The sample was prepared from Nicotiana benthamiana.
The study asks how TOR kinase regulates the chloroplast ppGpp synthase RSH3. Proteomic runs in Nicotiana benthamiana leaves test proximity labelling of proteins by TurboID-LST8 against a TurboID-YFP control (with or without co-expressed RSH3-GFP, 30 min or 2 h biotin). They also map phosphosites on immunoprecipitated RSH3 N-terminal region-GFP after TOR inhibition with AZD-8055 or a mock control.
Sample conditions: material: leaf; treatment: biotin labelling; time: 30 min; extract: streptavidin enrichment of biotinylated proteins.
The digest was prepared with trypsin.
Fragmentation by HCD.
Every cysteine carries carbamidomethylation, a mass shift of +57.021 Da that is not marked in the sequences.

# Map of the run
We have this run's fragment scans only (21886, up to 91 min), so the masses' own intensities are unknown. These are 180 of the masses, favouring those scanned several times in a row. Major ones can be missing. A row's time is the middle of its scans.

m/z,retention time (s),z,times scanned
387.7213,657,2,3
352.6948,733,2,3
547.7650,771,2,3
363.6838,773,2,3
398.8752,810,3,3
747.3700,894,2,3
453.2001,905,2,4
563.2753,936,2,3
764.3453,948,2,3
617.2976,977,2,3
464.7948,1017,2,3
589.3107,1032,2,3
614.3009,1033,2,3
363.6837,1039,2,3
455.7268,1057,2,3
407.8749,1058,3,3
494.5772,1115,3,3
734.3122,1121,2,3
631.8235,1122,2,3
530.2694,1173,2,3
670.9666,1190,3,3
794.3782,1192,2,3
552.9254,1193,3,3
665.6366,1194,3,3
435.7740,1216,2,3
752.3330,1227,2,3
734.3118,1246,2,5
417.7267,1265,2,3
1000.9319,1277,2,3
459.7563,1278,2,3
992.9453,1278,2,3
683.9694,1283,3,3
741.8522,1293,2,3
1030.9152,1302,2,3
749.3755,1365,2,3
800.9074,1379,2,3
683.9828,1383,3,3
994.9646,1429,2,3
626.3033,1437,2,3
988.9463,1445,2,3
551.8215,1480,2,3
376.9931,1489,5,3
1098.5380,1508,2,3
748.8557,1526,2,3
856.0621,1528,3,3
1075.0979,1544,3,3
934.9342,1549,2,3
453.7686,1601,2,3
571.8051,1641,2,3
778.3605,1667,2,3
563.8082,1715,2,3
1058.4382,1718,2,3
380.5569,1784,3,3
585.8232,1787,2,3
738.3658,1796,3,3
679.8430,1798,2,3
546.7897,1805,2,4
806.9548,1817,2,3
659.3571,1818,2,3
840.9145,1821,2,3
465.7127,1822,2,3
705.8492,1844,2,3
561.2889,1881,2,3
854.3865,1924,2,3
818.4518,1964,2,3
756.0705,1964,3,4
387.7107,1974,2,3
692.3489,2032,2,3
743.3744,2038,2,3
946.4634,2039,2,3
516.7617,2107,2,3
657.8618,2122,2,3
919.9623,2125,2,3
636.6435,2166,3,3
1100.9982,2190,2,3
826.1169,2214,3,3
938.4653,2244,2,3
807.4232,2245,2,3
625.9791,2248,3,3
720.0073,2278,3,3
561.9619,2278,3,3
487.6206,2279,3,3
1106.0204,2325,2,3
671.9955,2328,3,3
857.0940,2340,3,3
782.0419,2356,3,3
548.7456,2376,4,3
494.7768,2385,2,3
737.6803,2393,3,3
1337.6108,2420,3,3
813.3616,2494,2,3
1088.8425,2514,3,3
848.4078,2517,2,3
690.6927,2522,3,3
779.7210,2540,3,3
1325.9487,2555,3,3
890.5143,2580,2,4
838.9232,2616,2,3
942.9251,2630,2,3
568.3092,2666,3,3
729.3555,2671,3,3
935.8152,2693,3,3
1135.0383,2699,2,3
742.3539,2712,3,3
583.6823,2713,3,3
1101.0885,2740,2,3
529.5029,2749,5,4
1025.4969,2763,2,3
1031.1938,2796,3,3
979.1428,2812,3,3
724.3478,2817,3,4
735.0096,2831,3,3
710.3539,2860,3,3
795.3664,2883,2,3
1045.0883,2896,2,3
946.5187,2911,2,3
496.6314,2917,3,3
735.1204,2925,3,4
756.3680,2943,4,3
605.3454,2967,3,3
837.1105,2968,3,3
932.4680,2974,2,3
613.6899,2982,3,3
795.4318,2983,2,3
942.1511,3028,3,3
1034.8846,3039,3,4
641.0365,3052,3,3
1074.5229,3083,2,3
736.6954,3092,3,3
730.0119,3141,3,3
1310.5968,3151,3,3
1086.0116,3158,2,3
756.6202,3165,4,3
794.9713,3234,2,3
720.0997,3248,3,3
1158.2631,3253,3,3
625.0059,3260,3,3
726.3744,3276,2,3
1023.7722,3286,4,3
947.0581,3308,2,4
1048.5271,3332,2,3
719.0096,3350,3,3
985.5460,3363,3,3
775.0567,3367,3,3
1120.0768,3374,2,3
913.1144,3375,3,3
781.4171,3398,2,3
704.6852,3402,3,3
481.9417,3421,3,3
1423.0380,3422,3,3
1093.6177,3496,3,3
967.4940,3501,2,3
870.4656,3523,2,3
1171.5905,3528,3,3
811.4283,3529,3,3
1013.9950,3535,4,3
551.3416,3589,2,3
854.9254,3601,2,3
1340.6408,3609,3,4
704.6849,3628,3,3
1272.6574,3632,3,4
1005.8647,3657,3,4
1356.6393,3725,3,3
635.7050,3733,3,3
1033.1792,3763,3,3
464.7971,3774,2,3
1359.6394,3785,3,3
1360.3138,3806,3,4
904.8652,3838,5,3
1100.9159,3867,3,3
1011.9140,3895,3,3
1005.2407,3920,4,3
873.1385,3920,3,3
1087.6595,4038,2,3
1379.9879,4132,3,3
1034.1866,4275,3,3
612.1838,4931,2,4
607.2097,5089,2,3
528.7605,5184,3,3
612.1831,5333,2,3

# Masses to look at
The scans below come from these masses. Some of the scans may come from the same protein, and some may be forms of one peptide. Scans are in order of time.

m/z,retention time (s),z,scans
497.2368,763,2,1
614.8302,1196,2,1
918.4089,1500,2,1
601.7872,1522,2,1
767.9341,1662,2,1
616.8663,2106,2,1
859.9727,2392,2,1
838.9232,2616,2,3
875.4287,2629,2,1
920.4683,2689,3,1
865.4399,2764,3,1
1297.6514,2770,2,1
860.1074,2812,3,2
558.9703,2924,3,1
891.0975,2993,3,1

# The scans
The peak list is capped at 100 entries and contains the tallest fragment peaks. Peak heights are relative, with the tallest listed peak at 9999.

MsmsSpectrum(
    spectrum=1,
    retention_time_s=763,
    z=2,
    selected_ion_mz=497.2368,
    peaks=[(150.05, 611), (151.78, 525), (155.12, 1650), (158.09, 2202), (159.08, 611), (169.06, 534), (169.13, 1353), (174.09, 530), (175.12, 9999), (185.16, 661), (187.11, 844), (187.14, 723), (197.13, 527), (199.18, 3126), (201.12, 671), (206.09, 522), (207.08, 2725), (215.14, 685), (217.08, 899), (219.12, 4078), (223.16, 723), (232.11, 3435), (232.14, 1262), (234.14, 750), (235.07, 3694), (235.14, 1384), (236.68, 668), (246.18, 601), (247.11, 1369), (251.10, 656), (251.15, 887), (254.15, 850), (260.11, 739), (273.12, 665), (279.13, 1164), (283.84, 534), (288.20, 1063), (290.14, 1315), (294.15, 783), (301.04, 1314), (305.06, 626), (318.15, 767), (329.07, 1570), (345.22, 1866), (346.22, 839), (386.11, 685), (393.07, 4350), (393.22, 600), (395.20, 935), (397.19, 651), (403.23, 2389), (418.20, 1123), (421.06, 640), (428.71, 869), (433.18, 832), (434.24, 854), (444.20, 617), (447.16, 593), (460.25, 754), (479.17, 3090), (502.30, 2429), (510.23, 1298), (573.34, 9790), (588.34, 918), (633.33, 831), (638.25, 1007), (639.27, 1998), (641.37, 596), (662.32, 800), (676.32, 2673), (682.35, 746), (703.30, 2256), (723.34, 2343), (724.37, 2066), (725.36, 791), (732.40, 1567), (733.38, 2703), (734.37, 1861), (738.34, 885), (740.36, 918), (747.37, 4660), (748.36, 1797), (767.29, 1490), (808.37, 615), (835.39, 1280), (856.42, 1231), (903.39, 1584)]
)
Peak annotations: 175.12 y1, 232.14 y2, 345.22 y3, 460.25 y4, 676.32 y6, 747.37 y7, 247.11 b2, 318.15 b3, 158.09 y1-NH3, 254.15 b3-CH4SO, 219.12 a2
Match: M(+15.99)VASEDIGR (99%)
From: Mitochondrial-processing peptidase subunit alpha (LOC104210076, A0A1U7UWM6, Nicotiana sylvestris)

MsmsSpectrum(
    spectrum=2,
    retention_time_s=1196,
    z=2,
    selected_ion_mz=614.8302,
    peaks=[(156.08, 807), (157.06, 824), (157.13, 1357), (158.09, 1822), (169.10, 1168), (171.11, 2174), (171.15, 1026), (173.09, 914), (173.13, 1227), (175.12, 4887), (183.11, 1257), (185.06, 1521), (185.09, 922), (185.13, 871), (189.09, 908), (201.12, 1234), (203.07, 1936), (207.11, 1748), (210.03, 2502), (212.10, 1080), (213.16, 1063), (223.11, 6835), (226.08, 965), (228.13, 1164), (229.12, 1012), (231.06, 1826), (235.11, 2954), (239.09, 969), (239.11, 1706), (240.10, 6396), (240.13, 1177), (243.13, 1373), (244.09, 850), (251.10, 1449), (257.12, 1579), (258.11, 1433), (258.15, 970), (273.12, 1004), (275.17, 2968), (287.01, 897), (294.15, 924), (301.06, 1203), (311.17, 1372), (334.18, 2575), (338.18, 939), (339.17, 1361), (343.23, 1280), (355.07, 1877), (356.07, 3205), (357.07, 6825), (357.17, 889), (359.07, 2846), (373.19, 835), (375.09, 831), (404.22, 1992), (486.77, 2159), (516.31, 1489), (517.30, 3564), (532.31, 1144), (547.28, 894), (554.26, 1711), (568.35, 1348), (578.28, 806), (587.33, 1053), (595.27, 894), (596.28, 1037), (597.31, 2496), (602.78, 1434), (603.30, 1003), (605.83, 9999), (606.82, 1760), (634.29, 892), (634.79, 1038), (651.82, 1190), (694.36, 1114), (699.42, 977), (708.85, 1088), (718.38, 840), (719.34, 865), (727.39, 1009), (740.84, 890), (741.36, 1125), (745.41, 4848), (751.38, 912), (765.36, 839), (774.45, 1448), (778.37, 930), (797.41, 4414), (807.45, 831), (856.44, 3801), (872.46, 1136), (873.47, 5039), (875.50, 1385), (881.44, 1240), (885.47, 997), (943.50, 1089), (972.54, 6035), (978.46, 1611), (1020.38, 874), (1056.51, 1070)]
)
Peak annotations: 275.17 y3, 404.22 y4, 517.30 y5, 745.41 y7, 873.47 y8, 972.54 y9, 486.77 y9²⁺, 257.12 b2, 201.12 y2-NH3, 258.15 y3-NH3, 856.44 y8-NH3, 239.11 b2-H2O, 240.10 b2-NH3, 338.18 b3-H2O, 339.17 b3-NH3, 694.36 b6-H2O, 605.83 precursor-H2O²⁺, 258.11 EGA internal, 357.17 VQE internal
Match: QQVQEVLEGAK (99%)
From: peptidylprolyl isomerase (LOC107761526, A0A1S3X5W6, Nicotiana tabacum)

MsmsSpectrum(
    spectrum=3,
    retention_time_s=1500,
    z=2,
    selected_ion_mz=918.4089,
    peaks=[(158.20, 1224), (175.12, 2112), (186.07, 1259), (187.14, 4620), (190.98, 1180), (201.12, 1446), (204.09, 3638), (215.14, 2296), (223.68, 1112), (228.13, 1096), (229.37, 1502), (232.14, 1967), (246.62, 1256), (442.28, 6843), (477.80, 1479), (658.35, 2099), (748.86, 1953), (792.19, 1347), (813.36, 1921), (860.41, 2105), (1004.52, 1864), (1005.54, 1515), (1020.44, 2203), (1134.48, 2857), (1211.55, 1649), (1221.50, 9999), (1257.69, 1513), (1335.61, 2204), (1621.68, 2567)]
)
Peak annotations: 175.12 y1, 232.14 y2, 442.28 y4, 658.35 y6, 860.41 y8, 1020.44 y9, 1134.48 y10, 1221.50 y11, 1621.68 y15, 215.14 b2, 187.14 a2, 201.12 LS internal
Match: TLGDDLSNCSDSEPIGR (99%)
From: Peptidyl-prolyl cis-trans isomerase (LOC104212466, A0A1U7VDY0, Nicotiana sylvestris)

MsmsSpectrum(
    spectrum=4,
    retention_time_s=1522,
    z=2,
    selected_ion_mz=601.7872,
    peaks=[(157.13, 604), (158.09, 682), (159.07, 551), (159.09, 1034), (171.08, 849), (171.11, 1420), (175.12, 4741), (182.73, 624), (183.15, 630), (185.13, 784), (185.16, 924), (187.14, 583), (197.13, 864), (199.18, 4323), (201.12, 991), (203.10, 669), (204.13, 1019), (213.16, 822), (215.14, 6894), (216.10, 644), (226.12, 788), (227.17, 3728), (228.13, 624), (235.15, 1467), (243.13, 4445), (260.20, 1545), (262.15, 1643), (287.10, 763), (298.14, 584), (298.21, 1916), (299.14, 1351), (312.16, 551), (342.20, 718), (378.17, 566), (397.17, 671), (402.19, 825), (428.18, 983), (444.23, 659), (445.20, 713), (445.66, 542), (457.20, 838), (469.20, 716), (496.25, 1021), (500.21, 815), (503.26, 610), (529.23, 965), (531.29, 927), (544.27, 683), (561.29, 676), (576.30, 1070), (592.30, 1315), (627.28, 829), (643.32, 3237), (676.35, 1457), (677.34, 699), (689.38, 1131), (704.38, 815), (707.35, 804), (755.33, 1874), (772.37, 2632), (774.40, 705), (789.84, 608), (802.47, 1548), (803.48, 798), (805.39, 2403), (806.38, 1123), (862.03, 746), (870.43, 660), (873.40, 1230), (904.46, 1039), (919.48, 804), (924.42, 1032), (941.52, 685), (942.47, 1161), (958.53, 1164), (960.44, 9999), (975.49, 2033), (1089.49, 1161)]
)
Peak annotations: 175.12 y1, 262.15 y2, 496.25 y4, 643.32 y5, 772.37 y6, 873.40 y7, 960.44 y8, 1089.49 y9, 243.13 b2, 158.09 y1-NH3, 755.33 y6-NH3, 378.17 y6-NH3²⁺, 312.16 b3-H2O, 215.14 a2
Match: LESTEFSFSR (99%)
From: Uncharacterized protein LOC104219884 (LOC104219884, A0A1U7VVG1, Nicotiana sylvestris)

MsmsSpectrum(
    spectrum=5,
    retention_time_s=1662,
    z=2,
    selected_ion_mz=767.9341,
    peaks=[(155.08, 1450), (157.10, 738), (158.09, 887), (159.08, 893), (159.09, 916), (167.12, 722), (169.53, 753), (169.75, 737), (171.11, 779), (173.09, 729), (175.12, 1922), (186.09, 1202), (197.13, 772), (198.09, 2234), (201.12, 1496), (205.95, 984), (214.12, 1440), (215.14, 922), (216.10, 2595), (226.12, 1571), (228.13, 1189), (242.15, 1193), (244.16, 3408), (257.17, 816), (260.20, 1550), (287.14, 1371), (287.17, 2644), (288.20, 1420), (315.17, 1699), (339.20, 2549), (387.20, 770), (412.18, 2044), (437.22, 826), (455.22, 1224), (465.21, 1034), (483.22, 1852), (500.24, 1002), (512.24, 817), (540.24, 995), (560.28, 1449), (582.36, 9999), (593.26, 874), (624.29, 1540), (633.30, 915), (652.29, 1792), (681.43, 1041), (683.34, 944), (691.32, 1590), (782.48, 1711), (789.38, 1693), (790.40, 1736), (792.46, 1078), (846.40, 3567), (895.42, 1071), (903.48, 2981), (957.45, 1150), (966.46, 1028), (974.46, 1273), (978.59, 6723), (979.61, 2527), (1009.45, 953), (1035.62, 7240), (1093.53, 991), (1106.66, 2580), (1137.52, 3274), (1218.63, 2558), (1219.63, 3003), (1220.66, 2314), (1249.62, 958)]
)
Peak annotations: 244.16 y2, 582.36 y5, 681.43 y6, 782.48 y7, 978.59 y9, 1035.62 y10, 1106.66 y11, 214.12 b3, 315.17 b4, 500.24 b6, 412.18 b5-NH3, 483.22 b6-NH3, 540.24 b7-NH3, 287.17 a4, 226.12 AGP internal, 287.14 TNA internal, 339.20 PQL internal
Match: GGVTNAGPVTVPQLPK (99%)
From: AGO4-2 (Q2LFC1, Nicotiana benthamiana)

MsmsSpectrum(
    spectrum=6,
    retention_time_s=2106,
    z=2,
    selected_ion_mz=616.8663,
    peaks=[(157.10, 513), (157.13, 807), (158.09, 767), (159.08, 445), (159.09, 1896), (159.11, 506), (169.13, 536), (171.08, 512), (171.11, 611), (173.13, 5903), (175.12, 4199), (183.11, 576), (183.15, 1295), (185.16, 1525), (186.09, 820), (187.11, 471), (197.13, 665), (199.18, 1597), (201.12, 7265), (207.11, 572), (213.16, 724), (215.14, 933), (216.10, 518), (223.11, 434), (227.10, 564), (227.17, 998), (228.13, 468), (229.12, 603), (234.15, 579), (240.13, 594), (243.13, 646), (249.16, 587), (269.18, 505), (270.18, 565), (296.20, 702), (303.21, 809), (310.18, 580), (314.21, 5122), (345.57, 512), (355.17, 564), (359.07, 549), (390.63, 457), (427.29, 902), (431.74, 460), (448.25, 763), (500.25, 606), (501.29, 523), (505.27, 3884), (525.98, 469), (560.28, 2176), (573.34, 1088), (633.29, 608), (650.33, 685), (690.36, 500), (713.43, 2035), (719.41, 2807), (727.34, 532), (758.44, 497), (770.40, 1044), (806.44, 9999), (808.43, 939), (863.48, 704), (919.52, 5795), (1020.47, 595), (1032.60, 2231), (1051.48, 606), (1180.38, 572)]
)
Peak annotations: 175.12 y1, 448.25 y4, 505.27 y5, 719.41 y7, 806.44 y8, 919.52 y9, 1032.60 y10, 201.12 b2, 314.21 b3, 427.29 b4, 158.09 y1-NH3, 183.11 b2-H2O, 296.20 b3-H2O, 173.13 a2, 159.11 SV-CO internal, 171.11 LG internal, 187.11 SV internal, 197.13 TL-H2O internal, 199.18 LL-CO internal, 215.14 TL internal, 227.17 LL internal
Match: SLLLSTLGSSVR (99%)
From: Importin subunit beta-1-like (LOC104234627, A0A1U7XHV8, Nicotiana sylvestris)

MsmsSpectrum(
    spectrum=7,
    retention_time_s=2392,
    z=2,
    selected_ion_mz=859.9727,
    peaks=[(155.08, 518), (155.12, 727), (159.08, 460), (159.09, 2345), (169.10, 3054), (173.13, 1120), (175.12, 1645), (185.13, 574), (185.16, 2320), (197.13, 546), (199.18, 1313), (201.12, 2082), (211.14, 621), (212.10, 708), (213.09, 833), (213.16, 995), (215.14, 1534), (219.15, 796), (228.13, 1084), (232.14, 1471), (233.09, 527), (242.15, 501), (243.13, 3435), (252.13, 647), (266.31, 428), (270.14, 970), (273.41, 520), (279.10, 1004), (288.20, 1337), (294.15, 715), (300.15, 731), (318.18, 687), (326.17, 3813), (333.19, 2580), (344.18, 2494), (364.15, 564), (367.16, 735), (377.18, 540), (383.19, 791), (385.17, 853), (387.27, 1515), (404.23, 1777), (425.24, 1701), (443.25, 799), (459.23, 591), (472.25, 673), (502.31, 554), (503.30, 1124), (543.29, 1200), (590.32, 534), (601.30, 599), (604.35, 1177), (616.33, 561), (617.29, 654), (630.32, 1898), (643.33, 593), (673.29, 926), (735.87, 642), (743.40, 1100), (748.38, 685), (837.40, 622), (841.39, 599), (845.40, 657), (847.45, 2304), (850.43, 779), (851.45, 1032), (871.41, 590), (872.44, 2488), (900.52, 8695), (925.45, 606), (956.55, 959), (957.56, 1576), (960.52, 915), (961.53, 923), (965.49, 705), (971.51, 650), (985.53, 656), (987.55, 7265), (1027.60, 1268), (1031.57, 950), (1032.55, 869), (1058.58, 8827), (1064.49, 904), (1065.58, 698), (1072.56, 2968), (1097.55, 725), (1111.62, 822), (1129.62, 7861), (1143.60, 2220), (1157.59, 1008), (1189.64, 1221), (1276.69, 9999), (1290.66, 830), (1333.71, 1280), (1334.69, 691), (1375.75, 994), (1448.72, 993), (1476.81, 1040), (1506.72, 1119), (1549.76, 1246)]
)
Peak annotations: 175.12 y1, 288.20 y2, 387.27 y3, 900.52 y8, 987.55 y9, 1058.58 y10, 1129.62 y11, 1276.69 y12, 1375.75 y13, 1476.81 y14, 243.13 b2, 344.18 b3, 443.25 b4, 590.32 b5, 1111.62 y11-H2O, 326.17 b3-H2O, 425.24 b4-H2O, 215.14 a2, 851.45 precursor-NH3²⁺, 173.13 TV-CO internal, 185.16 VL-CO internal, 201.12 TV internal, 213.16 VL internal, 318.18 VFA internal, 377.18 FAAS internal
Match: LETVFAASPTSLDVLR (99%)
From: Galactokinase isoform X1 (LOC107806963, A0A1S4BD28, Nicotiana tabacum)

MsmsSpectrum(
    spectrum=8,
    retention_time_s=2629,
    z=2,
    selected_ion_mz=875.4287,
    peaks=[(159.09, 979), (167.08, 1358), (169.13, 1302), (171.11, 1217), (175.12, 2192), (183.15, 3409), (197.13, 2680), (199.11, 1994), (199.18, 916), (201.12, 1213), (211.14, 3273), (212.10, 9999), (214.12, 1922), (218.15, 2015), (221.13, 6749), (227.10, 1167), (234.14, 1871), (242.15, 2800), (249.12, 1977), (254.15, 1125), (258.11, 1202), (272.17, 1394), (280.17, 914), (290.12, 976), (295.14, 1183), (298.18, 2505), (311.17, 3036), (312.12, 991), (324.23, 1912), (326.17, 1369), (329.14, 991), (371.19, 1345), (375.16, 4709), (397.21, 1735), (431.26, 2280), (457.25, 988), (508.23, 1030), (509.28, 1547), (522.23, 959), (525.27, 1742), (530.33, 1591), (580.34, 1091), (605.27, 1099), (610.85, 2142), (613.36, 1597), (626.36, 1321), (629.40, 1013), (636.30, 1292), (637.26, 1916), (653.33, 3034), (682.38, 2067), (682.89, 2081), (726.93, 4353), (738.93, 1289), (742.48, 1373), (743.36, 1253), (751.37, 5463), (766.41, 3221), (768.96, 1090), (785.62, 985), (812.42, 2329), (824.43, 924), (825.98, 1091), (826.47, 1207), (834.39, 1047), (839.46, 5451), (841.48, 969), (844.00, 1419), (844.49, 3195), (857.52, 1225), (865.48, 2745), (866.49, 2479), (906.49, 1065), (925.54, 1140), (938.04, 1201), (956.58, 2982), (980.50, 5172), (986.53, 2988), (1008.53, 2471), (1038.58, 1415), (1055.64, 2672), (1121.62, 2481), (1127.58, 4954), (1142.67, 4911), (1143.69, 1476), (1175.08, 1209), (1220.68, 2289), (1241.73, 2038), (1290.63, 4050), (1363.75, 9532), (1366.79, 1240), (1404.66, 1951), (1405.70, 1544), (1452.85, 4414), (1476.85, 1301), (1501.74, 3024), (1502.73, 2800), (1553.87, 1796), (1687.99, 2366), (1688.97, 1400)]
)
Peak annotations: 234.14 y2, 397.21 y3, 525.27 y4, 653.33 y5, 766.41 y6, 865.48 y7, 980.50 y8, 1127.58 y9, 1290.63 y10, 1404.66 y11, 1501.74 y12, 751.37 y12²⁺, 249.12 b2, 508.23 y4-NH3, 636.30 y5-NH3, 605.27 b5-H2O, 221.13 a2, 375.16 PNY internal, 522.23 FPNY internal, 637.26 PNYFD internal
Match: TFPNYFDVLQQYSK (99%)
From: 3-phosphoshikimate 1-carboxyvinyltransferase 1, chloroplastic (EPSPS-1, P23981, Nicotiana tabacum) (or a close relative)
Probably co-isolated: VPTPNVSVVDLVVNVAK (2+), giving 197.13 b2, 218.15 y2, 298.18 b3, 431.26 y4, 509.28 b5, 530.33 y5, 629.40 y6, 742.48 y7, 857.52 y8, 956.58 y9, 1008.53 b10, 1121.62 b11, 1452.85 y14

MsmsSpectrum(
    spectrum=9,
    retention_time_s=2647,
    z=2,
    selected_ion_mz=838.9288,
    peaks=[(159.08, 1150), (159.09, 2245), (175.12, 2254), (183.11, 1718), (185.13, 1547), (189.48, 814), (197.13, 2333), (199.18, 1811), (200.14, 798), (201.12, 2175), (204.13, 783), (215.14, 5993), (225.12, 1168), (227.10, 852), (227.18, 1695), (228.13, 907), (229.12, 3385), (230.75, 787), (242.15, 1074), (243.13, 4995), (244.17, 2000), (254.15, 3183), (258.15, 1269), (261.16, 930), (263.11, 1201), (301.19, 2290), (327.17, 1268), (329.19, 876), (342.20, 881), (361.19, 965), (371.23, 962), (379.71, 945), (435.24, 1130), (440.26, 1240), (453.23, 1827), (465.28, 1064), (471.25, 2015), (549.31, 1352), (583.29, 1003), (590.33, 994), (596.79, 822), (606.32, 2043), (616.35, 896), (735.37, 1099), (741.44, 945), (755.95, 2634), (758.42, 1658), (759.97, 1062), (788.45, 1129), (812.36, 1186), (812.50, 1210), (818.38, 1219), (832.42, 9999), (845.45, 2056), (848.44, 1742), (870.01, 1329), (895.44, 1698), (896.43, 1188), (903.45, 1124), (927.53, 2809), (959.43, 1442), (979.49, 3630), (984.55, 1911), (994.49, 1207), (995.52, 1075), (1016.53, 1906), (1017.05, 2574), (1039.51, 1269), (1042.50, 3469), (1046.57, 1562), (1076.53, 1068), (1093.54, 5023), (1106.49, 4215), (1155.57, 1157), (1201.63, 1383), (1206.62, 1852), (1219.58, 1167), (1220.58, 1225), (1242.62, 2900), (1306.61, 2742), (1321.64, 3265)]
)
Peak annotations: 549.31 y5, 606.32 y6, 735.37 y7, 832.42 y8, 979.49 y9, 1093.54 y10, 1206.62 y11, 1321.64 y12, 243.13 b2, 471.25 b4, 845.45 b7, 225.12 b2-H2O, 453.23 b4-H2O, 215.14 a2, 342.20 LLD internal
Match: ELLDINFPEGPFGTK (99%)
From: Cytochrome c oxidase subunit 5b-like (LOC104236958, A0A1U7XI30, Nicotiana sylvestris)
Probably co-isolated: ISAVSIFFETM(+15.99)PYR (2+), giving 175.12 y1, 201.12 b2, 371.23 b4, 435.24 y3, 959.43 y7, 1219.58 y9, 1242.62 b11

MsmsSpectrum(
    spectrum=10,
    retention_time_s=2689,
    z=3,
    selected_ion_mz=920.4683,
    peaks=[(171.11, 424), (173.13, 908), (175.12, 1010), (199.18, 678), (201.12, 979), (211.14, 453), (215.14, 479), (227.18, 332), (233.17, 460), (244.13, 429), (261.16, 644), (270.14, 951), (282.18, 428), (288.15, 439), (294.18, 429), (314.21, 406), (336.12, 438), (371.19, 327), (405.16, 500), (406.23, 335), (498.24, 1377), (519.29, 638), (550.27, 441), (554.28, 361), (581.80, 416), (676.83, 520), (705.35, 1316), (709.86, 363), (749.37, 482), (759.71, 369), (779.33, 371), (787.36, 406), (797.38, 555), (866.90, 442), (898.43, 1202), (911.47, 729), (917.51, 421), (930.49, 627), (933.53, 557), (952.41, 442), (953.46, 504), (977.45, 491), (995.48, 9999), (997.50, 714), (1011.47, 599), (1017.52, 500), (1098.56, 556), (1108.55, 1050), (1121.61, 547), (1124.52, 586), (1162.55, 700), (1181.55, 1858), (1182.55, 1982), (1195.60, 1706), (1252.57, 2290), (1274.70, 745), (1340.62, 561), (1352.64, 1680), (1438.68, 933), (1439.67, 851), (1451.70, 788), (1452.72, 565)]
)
Peak annotations: 175.12 y1, 519.29 y5, 797.38 y7, 898.43 y8, 995.48 y9, 498.24 y9²⁺, 1108.55 y10, 1195.60 y11, 227.18 b2, 314.21 b3, 930.49 b9, 1017.52 b10, 1352.64 b13, 1451.70 b14, 977.45 y9-H2O, 199.18 a2, 171.11 AV internal, 173.13 IS-CO internal, 201.12 IS internal, 211.14 PL internal, 215.14 LT internal, 270.14 ISS-H2O internal, 288.15 ISS internal, 336.12 YGD internal
Match: LISSPLTM(+15.99)ASYGDVLSLPTYDAVSSR (99%)
From: a variant or close relative of Mitochondrial-processing peptidase subunit alpha (LOC104210076, A0A1U7UWM6, Nicotiana sylvestris)

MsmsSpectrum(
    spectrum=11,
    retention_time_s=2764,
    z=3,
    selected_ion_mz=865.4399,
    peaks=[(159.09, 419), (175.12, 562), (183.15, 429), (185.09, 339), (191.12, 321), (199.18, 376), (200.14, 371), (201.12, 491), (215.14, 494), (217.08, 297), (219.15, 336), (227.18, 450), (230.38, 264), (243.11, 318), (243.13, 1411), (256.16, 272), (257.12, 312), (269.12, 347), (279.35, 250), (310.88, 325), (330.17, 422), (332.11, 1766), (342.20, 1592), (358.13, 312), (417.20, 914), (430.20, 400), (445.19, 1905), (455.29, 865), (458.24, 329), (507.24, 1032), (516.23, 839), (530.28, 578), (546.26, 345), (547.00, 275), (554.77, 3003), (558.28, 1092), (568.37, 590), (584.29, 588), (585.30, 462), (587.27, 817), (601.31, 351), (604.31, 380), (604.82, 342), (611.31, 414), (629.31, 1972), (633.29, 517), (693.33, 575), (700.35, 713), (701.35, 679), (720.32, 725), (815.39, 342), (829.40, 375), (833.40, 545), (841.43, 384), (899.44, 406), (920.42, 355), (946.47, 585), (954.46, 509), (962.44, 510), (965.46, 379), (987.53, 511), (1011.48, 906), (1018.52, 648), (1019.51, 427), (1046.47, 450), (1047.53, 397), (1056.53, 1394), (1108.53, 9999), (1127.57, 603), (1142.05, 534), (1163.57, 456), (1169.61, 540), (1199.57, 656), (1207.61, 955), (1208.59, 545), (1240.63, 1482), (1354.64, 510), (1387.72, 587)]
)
Peak annotations: none made
Match: no reliable match

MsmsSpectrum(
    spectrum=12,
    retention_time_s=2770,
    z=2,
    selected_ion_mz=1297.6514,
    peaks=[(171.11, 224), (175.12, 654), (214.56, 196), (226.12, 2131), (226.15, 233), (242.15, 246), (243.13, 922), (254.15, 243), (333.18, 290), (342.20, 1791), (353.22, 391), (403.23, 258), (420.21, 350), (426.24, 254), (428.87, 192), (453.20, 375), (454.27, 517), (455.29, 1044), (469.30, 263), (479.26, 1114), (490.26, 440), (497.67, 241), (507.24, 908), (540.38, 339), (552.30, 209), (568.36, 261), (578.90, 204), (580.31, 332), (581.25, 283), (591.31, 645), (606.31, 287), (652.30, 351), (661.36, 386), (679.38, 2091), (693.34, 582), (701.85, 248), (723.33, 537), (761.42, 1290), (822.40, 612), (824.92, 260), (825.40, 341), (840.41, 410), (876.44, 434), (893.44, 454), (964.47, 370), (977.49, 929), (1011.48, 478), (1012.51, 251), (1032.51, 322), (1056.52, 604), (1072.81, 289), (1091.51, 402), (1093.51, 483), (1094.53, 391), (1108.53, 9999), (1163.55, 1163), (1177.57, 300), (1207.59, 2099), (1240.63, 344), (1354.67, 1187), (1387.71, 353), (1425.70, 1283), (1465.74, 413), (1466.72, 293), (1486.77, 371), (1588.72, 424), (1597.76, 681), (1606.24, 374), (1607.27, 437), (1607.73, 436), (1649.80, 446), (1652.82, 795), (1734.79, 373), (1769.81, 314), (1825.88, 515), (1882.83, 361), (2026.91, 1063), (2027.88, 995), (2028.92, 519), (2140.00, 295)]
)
Peak annotations: none made
Match: not identified

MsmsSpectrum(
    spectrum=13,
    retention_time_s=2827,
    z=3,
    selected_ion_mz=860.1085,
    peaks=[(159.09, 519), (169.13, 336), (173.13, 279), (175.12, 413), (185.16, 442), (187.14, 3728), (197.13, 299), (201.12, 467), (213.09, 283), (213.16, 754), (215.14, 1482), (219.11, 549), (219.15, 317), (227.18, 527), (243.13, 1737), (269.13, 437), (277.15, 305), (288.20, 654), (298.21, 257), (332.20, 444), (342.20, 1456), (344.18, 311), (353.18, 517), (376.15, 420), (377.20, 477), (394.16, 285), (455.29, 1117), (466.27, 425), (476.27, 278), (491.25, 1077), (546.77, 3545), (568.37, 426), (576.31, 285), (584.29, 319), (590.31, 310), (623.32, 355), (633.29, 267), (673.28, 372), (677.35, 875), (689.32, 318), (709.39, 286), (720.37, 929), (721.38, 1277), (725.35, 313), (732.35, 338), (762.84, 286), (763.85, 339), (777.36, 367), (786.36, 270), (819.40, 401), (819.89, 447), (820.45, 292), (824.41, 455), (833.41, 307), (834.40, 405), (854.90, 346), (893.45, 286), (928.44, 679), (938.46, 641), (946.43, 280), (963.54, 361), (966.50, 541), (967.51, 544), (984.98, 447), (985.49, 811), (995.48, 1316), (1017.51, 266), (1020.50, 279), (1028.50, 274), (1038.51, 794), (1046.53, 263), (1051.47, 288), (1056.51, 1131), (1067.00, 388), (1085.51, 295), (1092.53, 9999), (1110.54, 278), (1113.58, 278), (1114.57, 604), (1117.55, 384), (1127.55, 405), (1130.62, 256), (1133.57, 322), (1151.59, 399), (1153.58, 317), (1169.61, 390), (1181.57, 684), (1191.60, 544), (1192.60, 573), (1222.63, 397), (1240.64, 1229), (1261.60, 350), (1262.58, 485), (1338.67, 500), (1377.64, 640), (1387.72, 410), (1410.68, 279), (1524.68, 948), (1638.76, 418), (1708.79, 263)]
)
Peak annotations: 491.25 y5, 677.35 y7, 824.41 y8, 938.46 y9, 995.48 y10, 1092.53 y11, 546.77 y11²⁺, 1191.60 y12, 1338.67 y13, 243.13 b2, 342.20 b3, 455.29 b4, 568.37 b5, 1056.51 b11, 1169.61 b12, 1240.64 b13, 1387.72 b14, 1110.54 y23-NH3²⁺, 1038.51 b11-H2O, 1151.59 b12-H2O, 1222.63 b13-H2O, 215.14 a2, 169.13 VP-CO internal, 185.16 VL-CO internal, 197.13 VP internal, 213.16 VL internal, 219.11 AF internal, 227.18 LL internal, 269.13 PGN internal, 332.20 LAF internal, 1192.60 y12 iso1
Match: IEVLLGSDDGGLAFVPGNFSVSAGEK (99%)
From: Plastocyanin (LOC104226609, A0A1U7WRS3, Nicotiana sylvestris)

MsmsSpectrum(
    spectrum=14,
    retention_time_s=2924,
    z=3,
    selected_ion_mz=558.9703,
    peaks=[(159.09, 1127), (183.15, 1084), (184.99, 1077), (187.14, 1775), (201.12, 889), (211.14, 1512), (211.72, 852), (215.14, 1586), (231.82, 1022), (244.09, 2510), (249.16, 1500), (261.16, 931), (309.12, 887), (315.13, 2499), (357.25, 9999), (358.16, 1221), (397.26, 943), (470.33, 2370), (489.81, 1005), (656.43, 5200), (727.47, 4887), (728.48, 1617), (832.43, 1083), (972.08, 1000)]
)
Peak annotations: 357.25 y3, 470.33 y4, 656.43 y6, 727.47 y7, 244.09 b3, 315.13 b4, 183.15 IP-CO internal, 211.14 IP internal, 358.16 IDE internal
Match: GADAYIDELASVIPIK (90%)
From: Methyltransferase (B2D077, Nicotiana benthamiana)

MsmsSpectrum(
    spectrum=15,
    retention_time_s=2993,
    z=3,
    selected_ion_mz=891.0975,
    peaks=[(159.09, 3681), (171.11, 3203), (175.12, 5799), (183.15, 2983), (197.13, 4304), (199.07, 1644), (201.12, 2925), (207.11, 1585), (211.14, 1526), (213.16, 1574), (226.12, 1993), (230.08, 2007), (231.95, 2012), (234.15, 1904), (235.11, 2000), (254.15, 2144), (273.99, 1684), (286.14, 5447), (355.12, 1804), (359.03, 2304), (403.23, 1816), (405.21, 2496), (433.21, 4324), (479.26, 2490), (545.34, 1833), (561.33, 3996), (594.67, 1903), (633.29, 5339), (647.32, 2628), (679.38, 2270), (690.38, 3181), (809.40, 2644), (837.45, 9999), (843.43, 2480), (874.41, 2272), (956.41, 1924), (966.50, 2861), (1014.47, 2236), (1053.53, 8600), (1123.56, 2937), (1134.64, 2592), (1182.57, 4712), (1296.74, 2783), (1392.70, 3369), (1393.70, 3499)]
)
Peak annotations: 175.12 y1, 561.33 y5, 690.38 y6, 837.45 y7, 1053.53 y9, 1182.57 y10, 1392.70 y12, 171.11 b2, 286.14 b3, 433.21 b4, 843.43 b8, 405.21 a4, 183.15 PL-CO internal, 197.13 PV internal, 211.14 PL internal, 213.16 VL internal, 633.29 PVYSAD internal, 1393.70 y12 iso1
Match: AVDFVDPVYSADPLESEFESSVLR (99%)
From: Prolyl endopeptidase (LOC104223747, A0A1U7W4M0, Nicotiana sylvestris)

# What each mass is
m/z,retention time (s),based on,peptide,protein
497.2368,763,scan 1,M(+15.99)VASEDIGR,Mitochondrial-processing peptidase subunit alpha (A0A1U7UWM6)
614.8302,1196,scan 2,QQVQEVLEGAK,peptidylprolyl isomerase (A0A1S3X5W6)
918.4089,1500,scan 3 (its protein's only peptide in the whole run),TLGDDLSNCSDSEPIGR,Peptidyl-prolyl cis-trans isomerase (A0A1U7VDY0) (rests on one peptide)
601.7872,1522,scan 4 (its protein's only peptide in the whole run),LESTEFSFSR,Uncharacterized protein LOC104219884 (A0A1U7VVG1) (rests on one peptide)
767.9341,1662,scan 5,GGVTNAGPVTVPQLPK,AGO4-2 (Q2LFC1)
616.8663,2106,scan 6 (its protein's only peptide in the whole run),SLLLSTLGSSVR,Importin subunit beta-1-like (A0A1U7XHV8) (rests on one peptide)
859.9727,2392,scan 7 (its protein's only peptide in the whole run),LETVFAASPTSLDVLR,Galactokinase isoform X1 (A0A1S4BD28) (rests on one peptide)
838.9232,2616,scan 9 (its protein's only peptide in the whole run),ELLDINFPEGPFGTK,Cytochrome c oxidase subunit 5b-like (A0A1U7XI30) (rests on one peptide)
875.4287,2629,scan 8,TFPNYFDVLQQYSK,EPSPS-1 (or a close relative)
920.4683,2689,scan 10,LISSPLTM(+15.99)ASYGDVLSLPTYDAVSSR,a variant or close relative of Mitochondrial-processing peptidase subunit alpha (A0A1U7UWM6)
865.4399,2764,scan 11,unassigned,-
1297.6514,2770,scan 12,unassigned,-
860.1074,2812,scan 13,IEVLLGSDDGGLAFVPGNFSVSAGEK,Plastocyanin (A0A1U7WRS3)
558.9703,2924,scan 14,GADAYIDELASVIPIK,Methyltransferase (B2D077)
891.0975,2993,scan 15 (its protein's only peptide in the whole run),AVDFVDPVYSADPLESEFESSVLR,Prolyl endopeptidase (A0A1U7W4M0) (rests on one peptide)

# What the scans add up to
- Scans 1 and 10: 2 peptides of Mitochondrial-processing peptidase subunit alpha (LOC104210076, A0A1U7UWM6, Nicotiana sylvestris) or of its close relatives.